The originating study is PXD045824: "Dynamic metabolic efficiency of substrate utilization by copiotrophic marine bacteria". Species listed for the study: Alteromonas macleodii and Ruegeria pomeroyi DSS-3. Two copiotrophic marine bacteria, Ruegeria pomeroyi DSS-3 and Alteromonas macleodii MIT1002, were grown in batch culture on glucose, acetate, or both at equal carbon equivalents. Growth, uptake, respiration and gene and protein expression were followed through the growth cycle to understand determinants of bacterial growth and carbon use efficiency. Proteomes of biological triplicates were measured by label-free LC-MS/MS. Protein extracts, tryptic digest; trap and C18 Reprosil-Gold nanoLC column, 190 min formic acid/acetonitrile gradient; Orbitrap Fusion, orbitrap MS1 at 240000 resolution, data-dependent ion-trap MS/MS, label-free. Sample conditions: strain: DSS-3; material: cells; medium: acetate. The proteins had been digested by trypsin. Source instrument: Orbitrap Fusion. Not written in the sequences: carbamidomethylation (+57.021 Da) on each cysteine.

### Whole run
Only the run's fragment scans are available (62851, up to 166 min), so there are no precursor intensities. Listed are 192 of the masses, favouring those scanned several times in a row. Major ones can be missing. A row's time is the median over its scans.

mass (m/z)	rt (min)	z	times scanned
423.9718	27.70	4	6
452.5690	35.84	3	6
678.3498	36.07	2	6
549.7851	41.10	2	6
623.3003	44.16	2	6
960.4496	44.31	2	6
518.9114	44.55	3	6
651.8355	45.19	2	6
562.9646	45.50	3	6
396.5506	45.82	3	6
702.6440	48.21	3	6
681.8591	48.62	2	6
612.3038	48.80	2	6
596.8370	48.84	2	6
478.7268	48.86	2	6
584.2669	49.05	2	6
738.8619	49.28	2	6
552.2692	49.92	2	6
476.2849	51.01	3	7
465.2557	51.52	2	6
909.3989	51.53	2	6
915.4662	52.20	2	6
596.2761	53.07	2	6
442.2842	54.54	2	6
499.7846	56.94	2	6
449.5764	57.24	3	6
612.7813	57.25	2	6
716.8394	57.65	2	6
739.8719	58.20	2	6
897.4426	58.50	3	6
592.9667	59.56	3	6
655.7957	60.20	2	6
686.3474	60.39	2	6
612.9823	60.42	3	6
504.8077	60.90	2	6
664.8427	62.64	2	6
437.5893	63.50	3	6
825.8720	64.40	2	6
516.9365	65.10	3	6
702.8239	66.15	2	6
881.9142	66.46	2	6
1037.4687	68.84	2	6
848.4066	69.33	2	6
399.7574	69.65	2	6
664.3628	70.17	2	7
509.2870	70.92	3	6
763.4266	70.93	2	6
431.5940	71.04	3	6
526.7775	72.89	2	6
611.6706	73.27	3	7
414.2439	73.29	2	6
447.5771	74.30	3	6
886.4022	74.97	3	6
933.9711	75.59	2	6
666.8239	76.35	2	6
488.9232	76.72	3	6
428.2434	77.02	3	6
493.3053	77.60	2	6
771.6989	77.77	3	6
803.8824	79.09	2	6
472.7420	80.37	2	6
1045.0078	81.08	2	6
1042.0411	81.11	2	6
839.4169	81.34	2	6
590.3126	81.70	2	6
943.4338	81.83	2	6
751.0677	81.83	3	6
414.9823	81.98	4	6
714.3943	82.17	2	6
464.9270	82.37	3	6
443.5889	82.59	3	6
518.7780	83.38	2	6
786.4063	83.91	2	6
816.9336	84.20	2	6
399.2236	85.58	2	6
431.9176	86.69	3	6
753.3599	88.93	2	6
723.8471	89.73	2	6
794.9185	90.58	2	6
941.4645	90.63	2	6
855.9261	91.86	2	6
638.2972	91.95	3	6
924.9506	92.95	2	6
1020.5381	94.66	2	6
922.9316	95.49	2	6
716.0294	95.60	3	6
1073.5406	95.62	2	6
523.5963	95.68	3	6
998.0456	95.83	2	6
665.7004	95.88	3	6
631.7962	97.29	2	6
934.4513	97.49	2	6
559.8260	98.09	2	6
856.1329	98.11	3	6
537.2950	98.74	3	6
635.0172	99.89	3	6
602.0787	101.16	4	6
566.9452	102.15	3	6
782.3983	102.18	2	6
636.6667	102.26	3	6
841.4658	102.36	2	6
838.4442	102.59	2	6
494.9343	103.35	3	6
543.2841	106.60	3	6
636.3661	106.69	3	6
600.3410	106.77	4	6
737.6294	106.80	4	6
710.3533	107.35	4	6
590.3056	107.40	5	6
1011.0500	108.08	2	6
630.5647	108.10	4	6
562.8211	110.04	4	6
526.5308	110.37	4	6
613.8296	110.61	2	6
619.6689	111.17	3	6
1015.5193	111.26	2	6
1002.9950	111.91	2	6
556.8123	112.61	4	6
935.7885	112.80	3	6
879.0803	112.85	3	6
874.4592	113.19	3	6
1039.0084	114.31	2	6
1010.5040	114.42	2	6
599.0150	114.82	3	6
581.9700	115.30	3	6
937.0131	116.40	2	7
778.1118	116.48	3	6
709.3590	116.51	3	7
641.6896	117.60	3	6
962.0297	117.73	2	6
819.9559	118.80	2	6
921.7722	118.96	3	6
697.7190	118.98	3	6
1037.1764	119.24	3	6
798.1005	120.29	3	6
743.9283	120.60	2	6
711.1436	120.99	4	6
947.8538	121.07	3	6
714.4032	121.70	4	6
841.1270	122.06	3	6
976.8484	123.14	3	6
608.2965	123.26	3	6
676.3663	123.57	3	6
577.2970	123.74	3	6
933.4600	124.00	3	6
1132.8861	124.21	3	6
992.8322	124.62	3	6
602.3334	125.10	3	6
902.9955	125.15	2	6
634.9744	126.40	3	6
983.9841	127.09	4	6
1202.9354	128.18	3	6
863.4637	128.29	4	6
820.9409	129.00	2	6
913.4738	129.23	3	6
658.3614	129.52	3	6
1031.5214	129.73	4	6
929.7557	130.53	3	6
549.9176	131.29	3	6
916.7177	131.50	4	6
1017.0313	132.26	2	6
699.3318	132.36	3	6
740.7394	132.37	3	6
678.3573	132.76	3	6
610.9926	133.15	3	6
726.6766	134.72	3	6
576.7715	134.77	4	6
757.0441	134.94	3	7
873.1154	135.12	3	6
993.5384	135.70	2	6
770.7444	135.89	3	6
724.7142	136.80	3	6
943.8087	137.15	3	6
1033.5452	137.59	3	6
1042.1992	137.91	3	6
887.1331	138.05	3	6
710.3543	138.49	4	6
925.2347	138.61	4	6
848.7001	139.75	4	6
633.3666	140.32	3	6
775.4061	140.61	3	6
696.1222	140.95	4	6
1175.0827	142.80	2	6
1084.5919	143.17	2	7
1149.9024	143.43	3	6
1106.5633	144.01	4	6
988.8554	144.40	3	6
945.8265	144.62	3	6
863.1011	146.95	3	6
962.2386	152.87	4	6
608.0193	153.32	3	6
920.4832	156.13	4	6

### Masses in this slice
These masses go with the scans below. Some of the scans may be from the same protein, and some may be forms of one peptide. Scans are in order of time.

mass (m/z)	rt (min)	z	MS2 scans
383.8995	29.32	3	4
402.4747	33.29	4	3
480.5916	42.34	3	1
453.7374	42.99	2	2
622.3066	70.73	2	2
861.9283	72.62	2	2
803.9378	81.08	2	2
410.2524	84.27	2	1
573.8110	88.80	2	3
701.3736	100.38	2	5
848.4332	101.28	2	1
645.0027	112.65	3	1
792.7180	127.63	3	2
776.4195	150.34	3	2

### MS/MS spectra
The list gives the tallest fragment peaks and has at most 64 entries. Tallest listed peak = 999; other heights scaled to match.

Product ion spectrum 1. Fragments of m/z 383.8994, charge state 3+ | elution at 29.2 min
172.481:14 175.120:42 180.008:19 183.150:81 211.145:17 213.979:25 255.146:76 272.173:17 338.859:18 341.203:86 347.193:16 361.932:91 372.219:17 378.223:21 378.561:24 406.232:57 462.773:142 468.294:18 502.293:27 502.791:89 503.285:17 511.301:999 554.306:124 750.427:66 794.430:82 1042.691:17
Assignments:
175.12  y(1)+
183.15  int PL-CO
211.15  int PL
255.15  y(2)-NH3+
272.17  y(2)+
341.20  y(9)+++
347.19  y(6)-NH3++
378.22  precursor-NH3+++
378.56  precursor-NH3+++ isotope
406.23  y(7)++
462.77  y(8)++
468.29  int PLTR
502.29  y(9)-H2O++
502.79  y(9)-NH3++
511.30  y(9)++
554.31  y(5)+
794.43  y(7)-NH3+
Peptide matches:
1. KPLTRPANPR (high)
Source protein: phosphoserine transaminase (SPO3354, Q5LN58)

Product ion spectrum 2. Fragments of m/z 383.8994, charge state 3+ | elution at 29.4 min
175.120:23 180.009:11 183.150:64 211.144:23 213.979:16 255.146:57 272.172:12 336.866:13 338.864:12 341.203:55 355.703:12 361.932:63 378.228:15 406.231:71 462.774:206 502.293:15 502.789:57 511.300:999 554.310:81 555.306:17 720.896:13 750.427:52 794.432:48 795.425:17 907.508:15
The same precursor as scan 1 and at about the same time. Shared peaks include scan 1's y(1)+, y(2)+, y(5)+, y(7)++, y(8)++, y(9)++ and y(9)+++.
Assignments:
175.12  y(1)+
183.15  int PL-CO
211.14  int PL
255.15  y(2)-NH3+
272.17  y(2)+
341.20  y(9)+++
355.70  y(6)++
378.23  precursor-NH3+++
406.23  y(7)++
462.77  y(8)++
502.29  y(9)-H2O++
502.79  y(9)-NH3++
511.30  y(9)++
554.31  y(5)+
794.43  y(7)-NH3+
907.51  y(8)-NH3+
Peptide matches:
1. KPLTRPANPR (high)
Source protein: phosphoserine transaminase (SPO3354, Q5LN58)

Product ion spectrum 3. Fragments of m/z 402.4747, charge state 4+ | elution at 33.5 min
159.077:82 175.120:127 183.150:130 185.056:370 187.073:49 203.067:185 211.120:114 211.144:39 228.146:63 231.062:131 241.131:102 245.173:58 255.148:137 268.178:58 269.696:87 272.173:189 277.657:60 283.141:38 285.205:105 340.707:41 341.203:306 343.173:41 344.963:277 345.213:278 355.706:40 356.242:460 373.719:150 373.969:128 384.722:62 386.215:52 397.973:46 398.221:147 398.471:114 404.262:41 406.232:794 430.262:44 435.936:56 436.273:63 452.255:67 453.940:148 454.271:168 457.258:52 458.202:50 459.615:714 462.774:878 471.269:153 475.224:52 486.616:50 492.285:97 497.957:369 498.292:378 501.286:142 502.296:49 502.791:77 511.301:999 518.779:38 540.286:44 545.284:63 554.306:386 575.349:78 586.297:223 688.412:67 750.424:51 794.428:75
Against scan 1, the neutral mass is about 457.19 Da heavier. Shared peaks include scan 1's y(1)+, y(2)+, y(5)+, y(7)++, y(8)++, y(9)++ and y(9)+++.
Assignments:
159.08  int DA-CO
175.12  y(1)+
183.15  int PL-CO
187.07  int DA
203.07  a(2)+
211.14  int PL
228.15  int AR
231.06  b(2)+
255.15  y(2)-NH3+
272.17  y(2)+
277.66  y(5)++
283.14  int PAN
285.21  int RK
341.20  y(9)+++
343.17  int DAR
344.96  y(12)++++
345.21  y(12)++++ isotope
355.71  y(6)++
356.24  int ARK
373.72  y(13)++++
373.97  y(13)++++ isotope
386.22  y(3)+
397.97  precursor-H2O++++
398.22  precursor-NH3++++
398.47  precursor-NH3++++ isotope
406.23  y(7)++
435.94  y(11)+++
436.27  y(11)+++ isotope
457.26  y(4)+
458.20  b(4)+
459.62  y(12)+++
462.77  y(8)++
471.27  int DARK
497.96  y(13)+++
498.29  y(13)+++ isotope
502.30  y(9)-H2O++
502.79  y(9)-NH3++
511.30  y(9)++
518.78  b(9)-NH3++
554.31  y(5)+
575.35  y(10)++
586.30  b(5)+
794.43  y(7)-NH3+
Peptide matches:
1. DDARKPLTRPANPR (high)
Source protein: phosphoserine transaminase (SPO3354, Q5LN58)

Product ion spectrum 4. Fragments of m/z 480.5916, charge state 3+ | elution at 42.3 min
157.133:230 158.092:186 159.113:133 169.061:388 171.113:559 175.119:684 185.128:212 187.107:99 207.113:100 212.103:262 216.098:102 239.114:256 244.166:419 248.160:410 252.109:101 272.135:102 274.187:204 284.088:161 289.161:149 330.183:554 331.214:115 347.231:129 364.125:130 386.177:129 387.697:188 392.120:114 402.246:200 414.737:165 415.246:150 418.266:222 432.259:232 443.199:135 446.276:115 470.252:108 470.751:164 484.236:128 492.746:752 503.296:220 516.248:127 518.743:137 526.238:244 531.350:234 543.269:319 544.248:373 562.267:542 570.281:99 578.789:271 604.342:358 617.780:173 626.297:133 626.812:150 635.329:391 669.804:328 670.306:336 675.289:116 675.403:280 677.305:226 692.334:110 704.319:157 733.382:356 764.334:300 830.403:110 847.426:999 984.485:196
Assignments:
157.13  int LA-CO
158.09  y(1)-NH3+
171.11  b(2)+
175.12  y(1)+
185.13  int LA
239.11  int TH
252.11  int HN
274.19  y(2)+
432.26  y(4)+
484.24  y(9)-NH3++
492.75  y(9)++
503.30  y(5)+
543.27  y(10)++
570.28  y(11)-NH3++
578.79  y(11)++
604.34  y(6)+
626.81  y(12)-NH3++
635.33  y(12)++
733.38  y(7)+
830.40  y(8)-NH3+
847.43  y(8)+
984.49  y(9)+
Peptide matches:
1. AVLATHNETATGVR (high)
Source protein: Serine--glyoxylate transaminase, putative (SPOA0144, Q5LL83)
Probable co-eluting peptide: RNDGTMSDCLNR (3+), giving y(2)+ 289.16, b(3)+ 386.18, y(3)+ 402.25, b(4)+ 443.20, b(5)+ 544.25, b(6)+ 675.29, y(5)+ 677.31, y(6)+ 764.33

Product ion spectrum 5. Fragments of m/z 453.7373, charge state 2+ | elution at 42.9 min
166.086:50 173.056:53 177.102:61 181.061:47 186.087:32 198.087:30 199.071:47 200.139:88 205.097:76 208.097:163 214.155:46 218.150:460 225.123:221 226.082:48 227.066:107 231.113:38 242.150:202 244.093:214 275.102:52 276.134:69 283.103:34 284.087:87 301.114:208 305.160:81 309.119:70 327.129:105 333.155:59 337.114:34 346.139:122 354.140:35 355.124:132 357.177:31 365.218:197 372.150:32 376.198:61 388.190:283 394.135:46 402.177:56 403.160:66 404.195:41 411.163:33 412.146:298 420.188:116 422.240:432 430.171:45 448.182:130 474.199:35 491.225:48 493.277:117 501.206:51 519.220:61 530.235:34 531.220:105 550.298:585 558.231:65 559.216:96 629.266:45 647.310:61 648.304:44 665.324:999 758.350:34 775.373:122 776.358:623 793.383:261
Assignments:
173.06  int DG
177.10  int GF-CO
186.09  int GAG
200.14  y(2)-H2O+
205.10  int GF
214.16  a(2)+
218.15  y(2)+
225.12  b(2)-NH3+
242.15  b(2)+
244.09  int QD
276.13  int AGF
301.11  int QDG
333.16  int GAGF
357.18  b(3)+
365.22  y(3)+
372.15  int QDGA
388.19  y(8)-H2O++
422.24  y(4)+
493.28  y(5)+
550.30  y(6)+
647.31  y(7)-H2O+
648.30  y(7)-NH3+
665.32  y(7)+
775.37  y(8)-H2O+
776.36  y(8)-NH3+
793.38  y(8)+
Peptide matches:
1. IQDGAGFAK (high)
Source protein: phosphoserine transaminase (SPO3354, Q5LN58)

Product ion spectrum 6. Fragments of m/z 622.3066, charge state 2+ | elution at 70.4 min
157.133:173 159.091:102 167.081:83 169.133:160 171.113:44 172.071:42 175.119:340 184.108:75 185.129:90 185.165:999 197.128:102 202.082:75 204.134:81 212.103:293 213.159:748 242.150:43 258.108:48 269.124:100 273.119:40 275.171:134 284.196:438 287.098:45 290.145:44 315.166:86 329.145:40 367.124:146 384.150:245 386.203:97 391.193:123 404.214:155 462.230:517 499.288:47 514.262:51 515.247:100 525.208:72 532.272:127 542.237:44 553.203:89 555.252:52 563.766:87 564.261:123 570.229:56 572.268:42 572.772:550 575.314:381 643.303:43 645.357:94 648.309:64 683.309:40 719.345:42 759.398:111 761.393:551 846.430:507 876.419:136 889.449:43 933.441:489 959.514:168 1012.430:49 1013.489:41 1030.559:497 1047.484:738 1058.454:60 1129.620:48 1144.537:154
Assignments:
157.13  int IA-CO
159.09  imm. W
169.13  a(2)+
172.07  int NG
175.12  y(1)+
184.11  int PN-CO
185.13  int IA
197.13  b(2)+
212.10  int PN
269.12  int PNG
273.12  y(2)-NH3+
287.10  int NGD
290.15  y(2)+
384.15  int PNGD
391.19  y(3)+
462.23  y(4)+
563.77  y(10)-H2O++
564.26  y(10)-NH3++
570.23  int PNGDW
572.77  y(10)++
575.31  y(5)+
683.31  int PNGDWI
761.39  y(6)+
876.42  y(7)+
933.44  y(8)+
1047.48  y(9)+
1144.54  y(10)+
Peptide matches:
1. VPNGDWIATDR (high)
Source protein: phosphoserine transaminase (SPO3354, Q5LN58)
Probable co-eluting peptide: IVAISNLQEAGK (2+), giving y(2)+ 204.13, b(2)+ 213.16, y(3)+ 275.17, b(3)+ 284.20, y(4)+ 404.21, y(5)+ 532.27, y(6)+ 645.36, y(7)+ 759.40, y(8)+ 846.43, y(9)+ 959.51, y(11)+ 1129.62

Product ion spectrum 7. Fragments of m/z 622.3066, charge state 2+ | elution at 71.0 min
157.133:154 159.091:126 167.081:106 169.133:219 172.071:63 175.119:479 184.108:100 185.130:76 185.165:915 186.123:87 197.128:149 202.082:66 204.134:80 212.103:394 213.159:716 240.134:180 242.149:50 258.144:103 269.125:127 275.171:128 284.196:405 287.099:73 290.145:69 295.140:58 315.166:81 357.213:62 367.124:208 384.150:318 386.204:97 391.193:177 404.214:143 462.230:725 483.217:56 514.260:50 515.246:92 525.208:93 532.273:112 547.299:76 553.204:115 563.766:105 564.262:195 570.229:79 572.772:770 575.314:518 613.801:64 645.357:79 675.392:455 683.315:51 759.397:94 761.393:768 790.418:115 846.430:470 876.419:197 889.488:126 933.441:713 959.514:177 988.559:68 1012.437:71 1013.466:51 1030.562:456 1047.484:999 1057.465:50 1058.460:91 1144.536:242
The same precursor as scan 6. Shared peaks include that scan's y(4)+, y(5)+, y(6)+, y(7)+, y(8)+, y(9)+, y(10)+ and y(10)++.
Assignments:
157.13  int IA-CO
159.09  imm. W
169.13  a(2)+
172.07  int NG
175.12  y(1)+
184.11  int PN-CO
185.13  int IA
197.13  b(2)+
212.10  int PN
269.13  int PNG
287.10  int NGD
290.15  y(2)+
384.15  int PNGD
391.19  y(3)+
462.23  y(4)+
483.22  b(5)+
515.25  y(9)-H2O++
563.77  y(10)-H2O++
564.26  y(10)-NH3++
570.23  int PNGDW
572.77  y(10)++
575.31  y(5)+
683.32  int PNGDWI
761.39  y(6)+
876.42  y(7)+
933.44  y(8)+
1047.48  y(9)+
1144.54  y(10)+
Peptide matches:
1. VPNGDWIATDR (high)
Source protein: phosphoserine transaminase (SPO3354, Q5LN58)
Probable co-eluting peptide: IVAISNLQEAGK (2+), giving y(2)+ 204.13, b(2)+ 213.16, y(3)+ 275.17, b(3)+ 284.20, y(4)+ 404.21, y(5)+ 532.27, y(6)+ 645.36, y(7)+ 759.40, y(8)+ 846.43, y(9)+ 959.51

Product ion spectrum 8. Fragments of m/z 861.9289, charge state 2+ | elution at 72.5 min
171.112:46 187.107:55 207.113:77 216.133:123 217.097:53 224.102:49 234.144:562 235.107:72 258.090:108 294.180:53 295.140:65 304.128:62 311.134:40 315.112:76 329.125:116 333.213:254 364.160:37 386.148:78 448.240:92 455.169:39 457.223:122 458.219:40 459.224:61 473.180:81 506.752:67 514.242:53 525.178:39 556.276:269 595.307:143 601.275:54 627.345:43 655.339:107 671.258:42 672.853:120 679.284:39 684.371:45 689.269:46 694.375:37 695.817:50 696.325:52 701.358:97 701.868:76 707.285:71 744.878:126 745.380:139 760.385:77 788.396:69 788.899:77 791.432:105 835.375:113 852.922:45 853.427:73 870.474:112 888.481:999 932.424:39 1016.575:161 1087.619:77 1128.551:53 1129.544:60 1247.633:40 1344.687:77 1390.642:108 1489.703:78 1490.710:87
Assignments:
187.11  int VS
207.11  a(2)+
216.13  y(2)-H2O+
217.10  b(2)-H2O+
234.14  y(2)+
235.11  b(2)+
258.09  int PC
294.18  int PPV
304.13  b(3)-H2O+
315.11  int GPC
329.13  int PCA
333.21  y(3)+
386.15  int GPCA
448.24  y(4)+
457.22  int PCAK
459.22  int PVFD
556.28  int PPVFD
595.31  y(5)+
655.34  int PPVFDV
672.85  y(12)++
679.28  a(7)+
689.27  b(7)-H2O+
694.38  y(6)+
695.82  b(13)++
701.36  y(13)++
707.29  b(7)+
744.88  y(14)++
745.38  y(14)++ isotope
788.40  y(15)++
788.90  y(15)++ isotope
791.43  y(7)+
835.38  b(8)+
852.92  precursor-H2O++
853.43  precursor-H2O++ isotope
870.47  y(8)-H2O+
888.48  y(8)+
932.42  b(9)+
1016.58  y(9)+
1087.62  y(10)+
1128.55  b(11)+
1129.54  b(11)+ isotope
1247.63  y(11)+
1344.69  y(12)+
1390.64  b(13)+
1489.70  b(14)+
1490.71  b(14)+ isotope
Peptide matches:
1. FSSGPCAKPPVFDVSK (high)
Source protein: phosphoserine transaminase (SPO3354, Q5LN58)

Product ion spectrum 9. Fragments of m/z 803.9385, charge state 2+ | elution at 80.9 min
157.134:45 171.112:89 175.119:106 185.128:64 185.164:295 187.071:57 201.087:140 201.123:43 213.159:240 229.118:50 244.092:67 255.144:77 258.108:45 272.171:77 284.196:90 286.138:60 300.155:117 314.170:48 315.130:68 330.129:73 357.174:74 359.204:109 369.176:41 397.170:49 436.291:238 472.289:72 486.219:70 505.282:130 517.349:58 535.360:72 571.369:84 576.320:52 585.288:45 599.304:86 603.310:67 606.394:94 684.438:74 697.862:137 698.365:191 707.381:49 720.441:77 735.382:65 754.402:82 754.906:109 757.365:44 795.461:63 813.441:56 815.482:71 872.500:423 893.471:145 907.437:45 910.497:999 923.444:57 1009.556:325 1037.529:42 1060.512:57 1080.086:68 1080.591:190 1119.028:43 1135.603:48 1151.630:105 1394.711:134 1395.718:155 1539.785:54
Assignments:
171.11  int LG
175.12  y(1)+
185.16  a(2)+
187.07  int GE
201.09  int EA
201.12  int LS
213.16  b(2)+
244.09  int GGE
255.14  y(2)-NH3+
258.11  int GEA
272.17  y(2)+
315.13  int GGEA
357.17  int LGGE
359.20  y(3)+
472.29  y(4)+
505.28  y(9)++
576.32  y(11)++
684.44  y(6)+
697.86  y(14)++
698.37  y(14)++ isotope
707.38  a(8)+
735.38  b(8)+
754.40  y(15)++
754.91  y(15)++ isotope
815.48  y(7)+
872.50  y(8)+
923.44  b(10)+
1009.56  y(9)+
1080.59  y(10)+
1135.60  b(12)+
1151.63  y(11)+
1394.71  y(14)+
1395.72  y(14)+ isotope
Peptide matches:
1. VLGGEAAHGMIVLSPR (high)
Source protein: phosphoserine transaminase (SPO3354, Q5LN58)
Probable co-eluting peptide: VLAEEGVPPLKVANGD (2+), giving b(3)+ 284.20, b(6)+ 599.30, y(6)+ 603.31, y(8)+ 813.44, y(9)+ 910.50

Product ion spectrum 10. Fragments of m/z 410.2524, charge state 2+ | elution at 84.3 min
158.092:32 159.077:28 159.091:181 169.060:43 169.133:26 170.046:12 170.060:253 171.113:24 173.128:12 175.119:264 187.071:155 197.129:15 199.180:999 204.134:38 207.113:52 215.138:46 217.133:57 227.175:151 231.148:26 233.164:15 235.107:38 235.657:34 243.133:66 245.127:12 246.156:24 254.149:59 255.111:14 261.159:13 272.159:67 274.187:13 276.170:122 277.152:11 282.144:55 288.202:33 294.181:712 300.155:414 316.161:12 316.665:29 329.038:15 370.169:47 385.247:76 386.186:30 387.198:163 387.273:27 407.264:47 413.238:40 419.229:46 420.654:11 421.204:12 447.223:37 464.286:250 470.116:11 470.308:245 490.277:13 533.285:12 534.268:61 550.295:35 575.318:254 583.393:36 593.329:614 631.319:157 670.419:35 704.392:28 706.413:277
Assignments:
159.08  int EG-CO
169.06  int EG-H2O
171.11  int GI
187.07  int EG
199.18  a(2)+
215.14  int IE-CO
227.18  b(2)+
233.16  int IF-CO
243.13  int IE
261.16  int IF
276.17  y(2)-H2O+
277.15  y(2)-NH3+
282.14  int IEG-H2O
294.18  y(2)+
300.16  int IEG
385.25  a(4)+
407.26  y(3)+
413.24  b(4)+
447.22  int EGIF
464.29  y(4)+
575.32  y(5)-H2O+
593.33  y(5)+
706.41  y(6)+
Peptide matches:
1. LIEGIFK (high)
Source protein: phosphoserine transaminase (SPO3354, Q5LN58)

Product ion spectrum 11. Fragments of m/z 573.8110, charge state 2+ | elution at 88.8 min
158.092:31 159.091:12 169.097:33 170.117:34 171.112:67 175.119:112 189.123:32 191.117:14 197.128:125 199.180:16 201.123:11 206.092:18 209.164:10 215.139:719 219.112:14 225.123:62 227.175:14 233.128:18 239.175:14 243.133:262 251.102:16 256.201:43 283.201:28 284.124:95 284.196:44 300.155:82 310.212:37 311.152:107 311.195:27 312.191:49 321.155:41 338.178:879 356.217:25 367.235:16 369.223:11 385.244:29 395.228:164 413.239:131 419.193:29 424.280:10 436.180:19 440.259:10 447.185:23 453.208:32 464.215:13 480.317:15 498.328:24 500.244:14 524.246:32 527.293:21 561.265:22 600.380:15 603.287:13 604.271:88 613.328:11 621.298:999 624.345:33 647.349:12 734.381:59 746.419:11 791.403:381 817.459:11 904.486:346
Assignments:
158.09  y(1)-NH3+
169.10  int PA
171.11  int LG
175.12  y(1)+
199.18  int IL-CO
215.14  a(2)+
225.12  b(2)-H2O+
227.18  int IL
243.13  b(2)+
284.12  int PAD
284.20  int ILG
311.15  y(5)++
321.16  y(2)-NH3+
338.18  y(2)+
356.22  b(3)+
385.24  a(4)+
395.23  b(4)-H2O+
413.24  b(4)+
436.18  y(3)-NH3+
447.19  int PADY
453.21  y(3)+
524.25  y(4)+
603.29  y(5)-H2O+
604.27  y(5)-NH3+
621.30  y(5)+
734.38  y(6)+
791.40  y(7)+
904.49  y(8)+
Peptide matches:
1. EILGIPADYR (high)
Source protein: phosphoserine transaminase (SPO3354, Q5LN58)

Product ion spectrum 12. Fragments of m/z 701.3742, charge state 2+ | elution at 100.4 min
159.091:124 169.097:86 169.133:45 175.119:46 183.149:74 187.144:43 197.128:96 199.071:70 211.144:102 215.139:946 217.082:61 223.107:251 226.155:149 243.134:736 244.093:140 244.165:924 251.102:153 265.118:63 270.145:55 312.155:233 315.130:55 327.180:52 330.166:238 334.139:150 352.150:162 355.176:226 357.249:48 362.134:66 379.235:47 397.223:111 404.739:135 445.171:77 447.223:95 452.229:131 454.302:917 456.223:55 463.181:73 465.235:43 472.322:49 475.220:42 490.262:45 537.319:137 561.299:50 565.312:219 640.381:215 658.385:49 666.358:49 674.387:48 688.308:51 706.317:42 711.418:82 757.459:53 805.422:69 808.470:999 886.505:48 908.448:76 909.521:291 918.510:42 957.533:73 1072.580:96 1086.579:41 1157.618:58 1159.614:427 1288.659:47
Assignments:
159.09  imm. W
169.10  int PA
183.15  int PL-CO
199.07  int ES-H2O
211.14  int PL
215.14  a(2)+
217.08  int ES
223.11  int SY-CO
226.16  y(2)-H2O+
243.13  b(2)+
244.17  y(2)+
251.10  int SY
265.12  int YT
270.15  int TPA
312.16  b(3)-H2O+
330.17  b(3)+
334.14  int SYT-H2O
352.15  int SYT
355.18  int PAW
357.25  y(3)+
397.22  int WPL
404.74  y(7)++
452.23  int PAWP
454.30  y(4)+
456.22  int TPAW
475.22  b(4)-H2O+
565.31  int PAWPL
640.38  y(5)+
711.42  y(6)+
808.47  y(7)+
909.52  y(8)+
1072.58  y(9)+
1159.61  y(10)+
1288.66  y(11)+
Peptide matches:
1. LESYTPAWPLPK (high)
Source protein: phosphoserine transaminase (SPO3354, Q5LN58)

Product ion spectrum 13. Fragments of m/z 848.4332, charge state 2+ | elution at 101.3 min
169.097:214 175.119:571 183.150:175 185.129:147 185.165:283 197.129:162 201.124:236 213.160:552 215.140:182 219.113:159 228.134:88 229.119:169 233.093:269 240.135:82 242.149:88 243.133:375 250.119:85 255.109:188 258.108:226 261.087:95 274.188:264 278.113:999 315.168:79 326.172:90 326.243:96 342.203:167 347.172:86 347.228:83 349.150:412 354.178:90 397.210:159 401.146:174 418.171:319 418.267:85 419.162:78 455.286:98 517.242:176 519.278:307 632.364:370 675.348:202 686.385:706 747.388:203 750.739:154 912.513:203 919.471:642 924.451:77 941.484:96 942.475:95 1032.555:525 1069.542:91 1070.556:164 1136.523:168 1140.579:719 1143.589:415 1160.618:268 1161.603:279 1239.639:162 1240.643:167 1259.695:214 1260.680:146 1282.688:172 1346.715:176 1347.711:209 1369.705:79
Assignments: no assignments
Peptide matches: no peptide assigned
Several fragments fit a peptide of similar m/z: YNASVQLATDIGDTVK (2+), giving b(2)+ 278.11, y(3)+ 347.23, b(3)+ 349.15, y(5)+ 519.28, y(6)+ 632.36, y(7)+ 747.39, y(9)+ 919.47, y(10)+ 1032.56, y(11)+ 1160.62, y(13)+ 1346.72

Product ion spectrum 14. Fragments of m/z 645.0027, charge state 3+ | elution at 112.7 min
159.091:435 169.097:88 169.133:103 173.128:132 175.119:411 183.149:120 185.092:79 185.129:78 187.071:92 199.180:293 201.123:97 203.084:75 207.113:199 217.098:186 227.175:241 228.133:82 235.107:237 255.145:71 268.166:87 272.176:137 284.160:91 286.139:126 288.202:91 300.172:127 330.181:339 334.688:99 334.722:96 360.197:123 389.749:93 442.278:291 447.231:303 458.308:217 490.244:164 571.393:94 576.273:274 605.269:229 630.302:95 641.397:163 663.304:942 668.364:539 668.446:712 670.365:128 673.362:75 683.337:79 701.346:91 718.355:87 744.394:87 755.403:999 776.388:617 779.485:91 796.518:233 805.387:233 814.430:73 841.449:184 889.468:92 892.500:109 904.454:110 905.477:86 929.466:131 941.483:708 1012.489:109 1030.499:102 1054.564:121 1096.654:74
Assignments: no assignments
Peptide matches: none found

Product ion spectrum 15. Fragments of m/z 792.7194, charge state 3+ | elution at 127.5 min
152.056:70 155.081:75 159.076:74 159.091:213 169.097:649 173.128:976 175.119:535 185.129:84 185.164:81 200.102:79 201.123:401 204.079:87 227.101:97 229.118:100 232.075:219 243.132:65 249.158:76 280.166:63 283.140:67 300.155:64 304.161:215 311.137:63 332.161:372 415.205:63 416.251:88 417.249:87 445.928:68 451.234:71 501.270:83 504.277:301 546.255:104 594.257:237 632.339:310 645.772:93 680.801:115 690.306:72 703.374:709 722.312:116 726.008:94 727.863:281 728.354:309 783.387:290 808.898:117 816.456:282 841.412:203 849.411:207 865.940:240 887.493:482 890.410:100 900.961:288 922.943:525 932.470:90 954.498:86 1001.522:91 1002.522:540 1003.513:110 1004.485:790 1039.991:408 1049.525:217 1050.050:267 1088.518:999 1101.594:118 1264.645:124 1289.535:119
Assignments: no assignments
Peptide matches: unknown

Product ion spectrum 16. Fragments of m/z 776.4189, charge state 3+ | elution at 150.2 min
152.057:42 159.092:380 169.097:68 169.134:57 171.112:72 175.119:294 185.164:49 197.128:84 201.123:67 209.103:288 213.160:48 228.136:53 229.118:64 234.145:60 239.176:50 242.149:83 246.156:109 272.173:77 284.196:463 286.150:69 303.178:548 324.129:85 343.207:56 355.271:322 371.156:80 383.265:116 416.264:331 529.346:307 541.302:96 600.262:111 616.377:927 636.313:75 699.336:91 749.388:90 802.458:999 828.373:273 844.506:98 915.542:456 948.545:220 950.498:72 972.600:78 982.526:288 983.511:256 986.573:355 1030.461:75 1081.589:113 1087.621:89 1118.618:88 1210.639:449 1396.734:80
Assignments:
159.09  imm. W
169.10  int PA
169.13  int VP-CO
171.11  b(2)+
175.12  y(1)+
185.16  int IV-CO
197.13  int VP
201.12  int SL
213.16  int IV
228.14  int GAV
229.12  int VE
242.15  int LGA
246.16  y(2)+
284.20  b(3)+
286.15  y(3)-NH3+
303.18  y(3)+
355.27  a(4)+
371.16  int PASD
383.27  b(4)+
416.26  y(4)+
529.35  y(5)+
616.38  y(6)+
802.46  y(7)+
915.54  y(8)+
982.53  b(11)+
986.57  y(9)+
1081.59  b(12)+
1210.64  b(13)+
Peptide matches:
1. IGIVPASDTGAVEMALWSLLGAR (high)
Source protein: phosphoserine transaminase (SPO3354, Q5LN58)
Probable co-eluting peptide: AHDAQLIAYVKPVLEAAGVADKFQILAPR (4+), giving b(2)+ 209.10, y(2)+ 272.17, b(3)+ 324.13, y(3)+ 343.21, b(6)+ 636.31, y(7)+ 844.51, y(8)+ 972.60, y(9)+ 1087.62

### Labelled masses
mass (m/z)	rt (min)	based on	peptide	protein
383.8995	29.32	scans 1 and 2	KPLTRPANPR	phosphoserine transaminase (Q5LN58)
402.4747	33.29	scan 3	DDARKPLTRPANPR	phosphoserine transaminase (Q5LN58)
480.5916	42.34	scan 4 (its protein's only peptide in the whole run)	AVLATHNETATGVR	Serine--glyoxylate transaminase, putative (Q5LL83) (rests on one peptide)
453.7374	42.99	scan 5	IQDGAGFAK	phosphoserine transaminase (Q5LN58)
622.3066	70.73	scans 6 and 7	VPNGDWIATDR	phosphoserine transaminase (Q5LN58)
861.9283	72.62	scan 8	FSSGPCAKPPVFDVSK	phosphoserine transaminase (Q5LN58)
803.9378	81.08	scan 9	VLGGEAAHGMIVLSPR	phosphoserine transaminase (Q5LN58)
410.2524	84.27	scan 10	LIEGIFK	phosphoserine transaminase (Q5LN58)
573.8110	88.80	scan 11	EILGIPADYR	phosphoserine transaminase (Q5LN58)
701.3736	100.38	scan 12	LESYTPAWPLPK	phosphoserine transaminase (Q5LN58)
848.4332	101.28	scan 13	unassigned	-
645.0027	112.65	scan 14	unassigned	-
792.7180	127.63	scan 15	unassigned	-
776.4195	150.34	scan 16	IGIVPASDTGAVEMALWSLLGAR	phosphoserine transaminase (Q5LN58)

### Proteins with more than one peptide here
- Scans 1, 2, 3, 5, 6, 7, 8, 9, 10, 11, 12 and 16: 10 peptides of phosphoserine transaminase (SPO3354, Q5LN58). These scans cover residues 10-39, 67-99, 160-170, 202-217, 222-233, 243-249 and 325-333 of its 393 residues.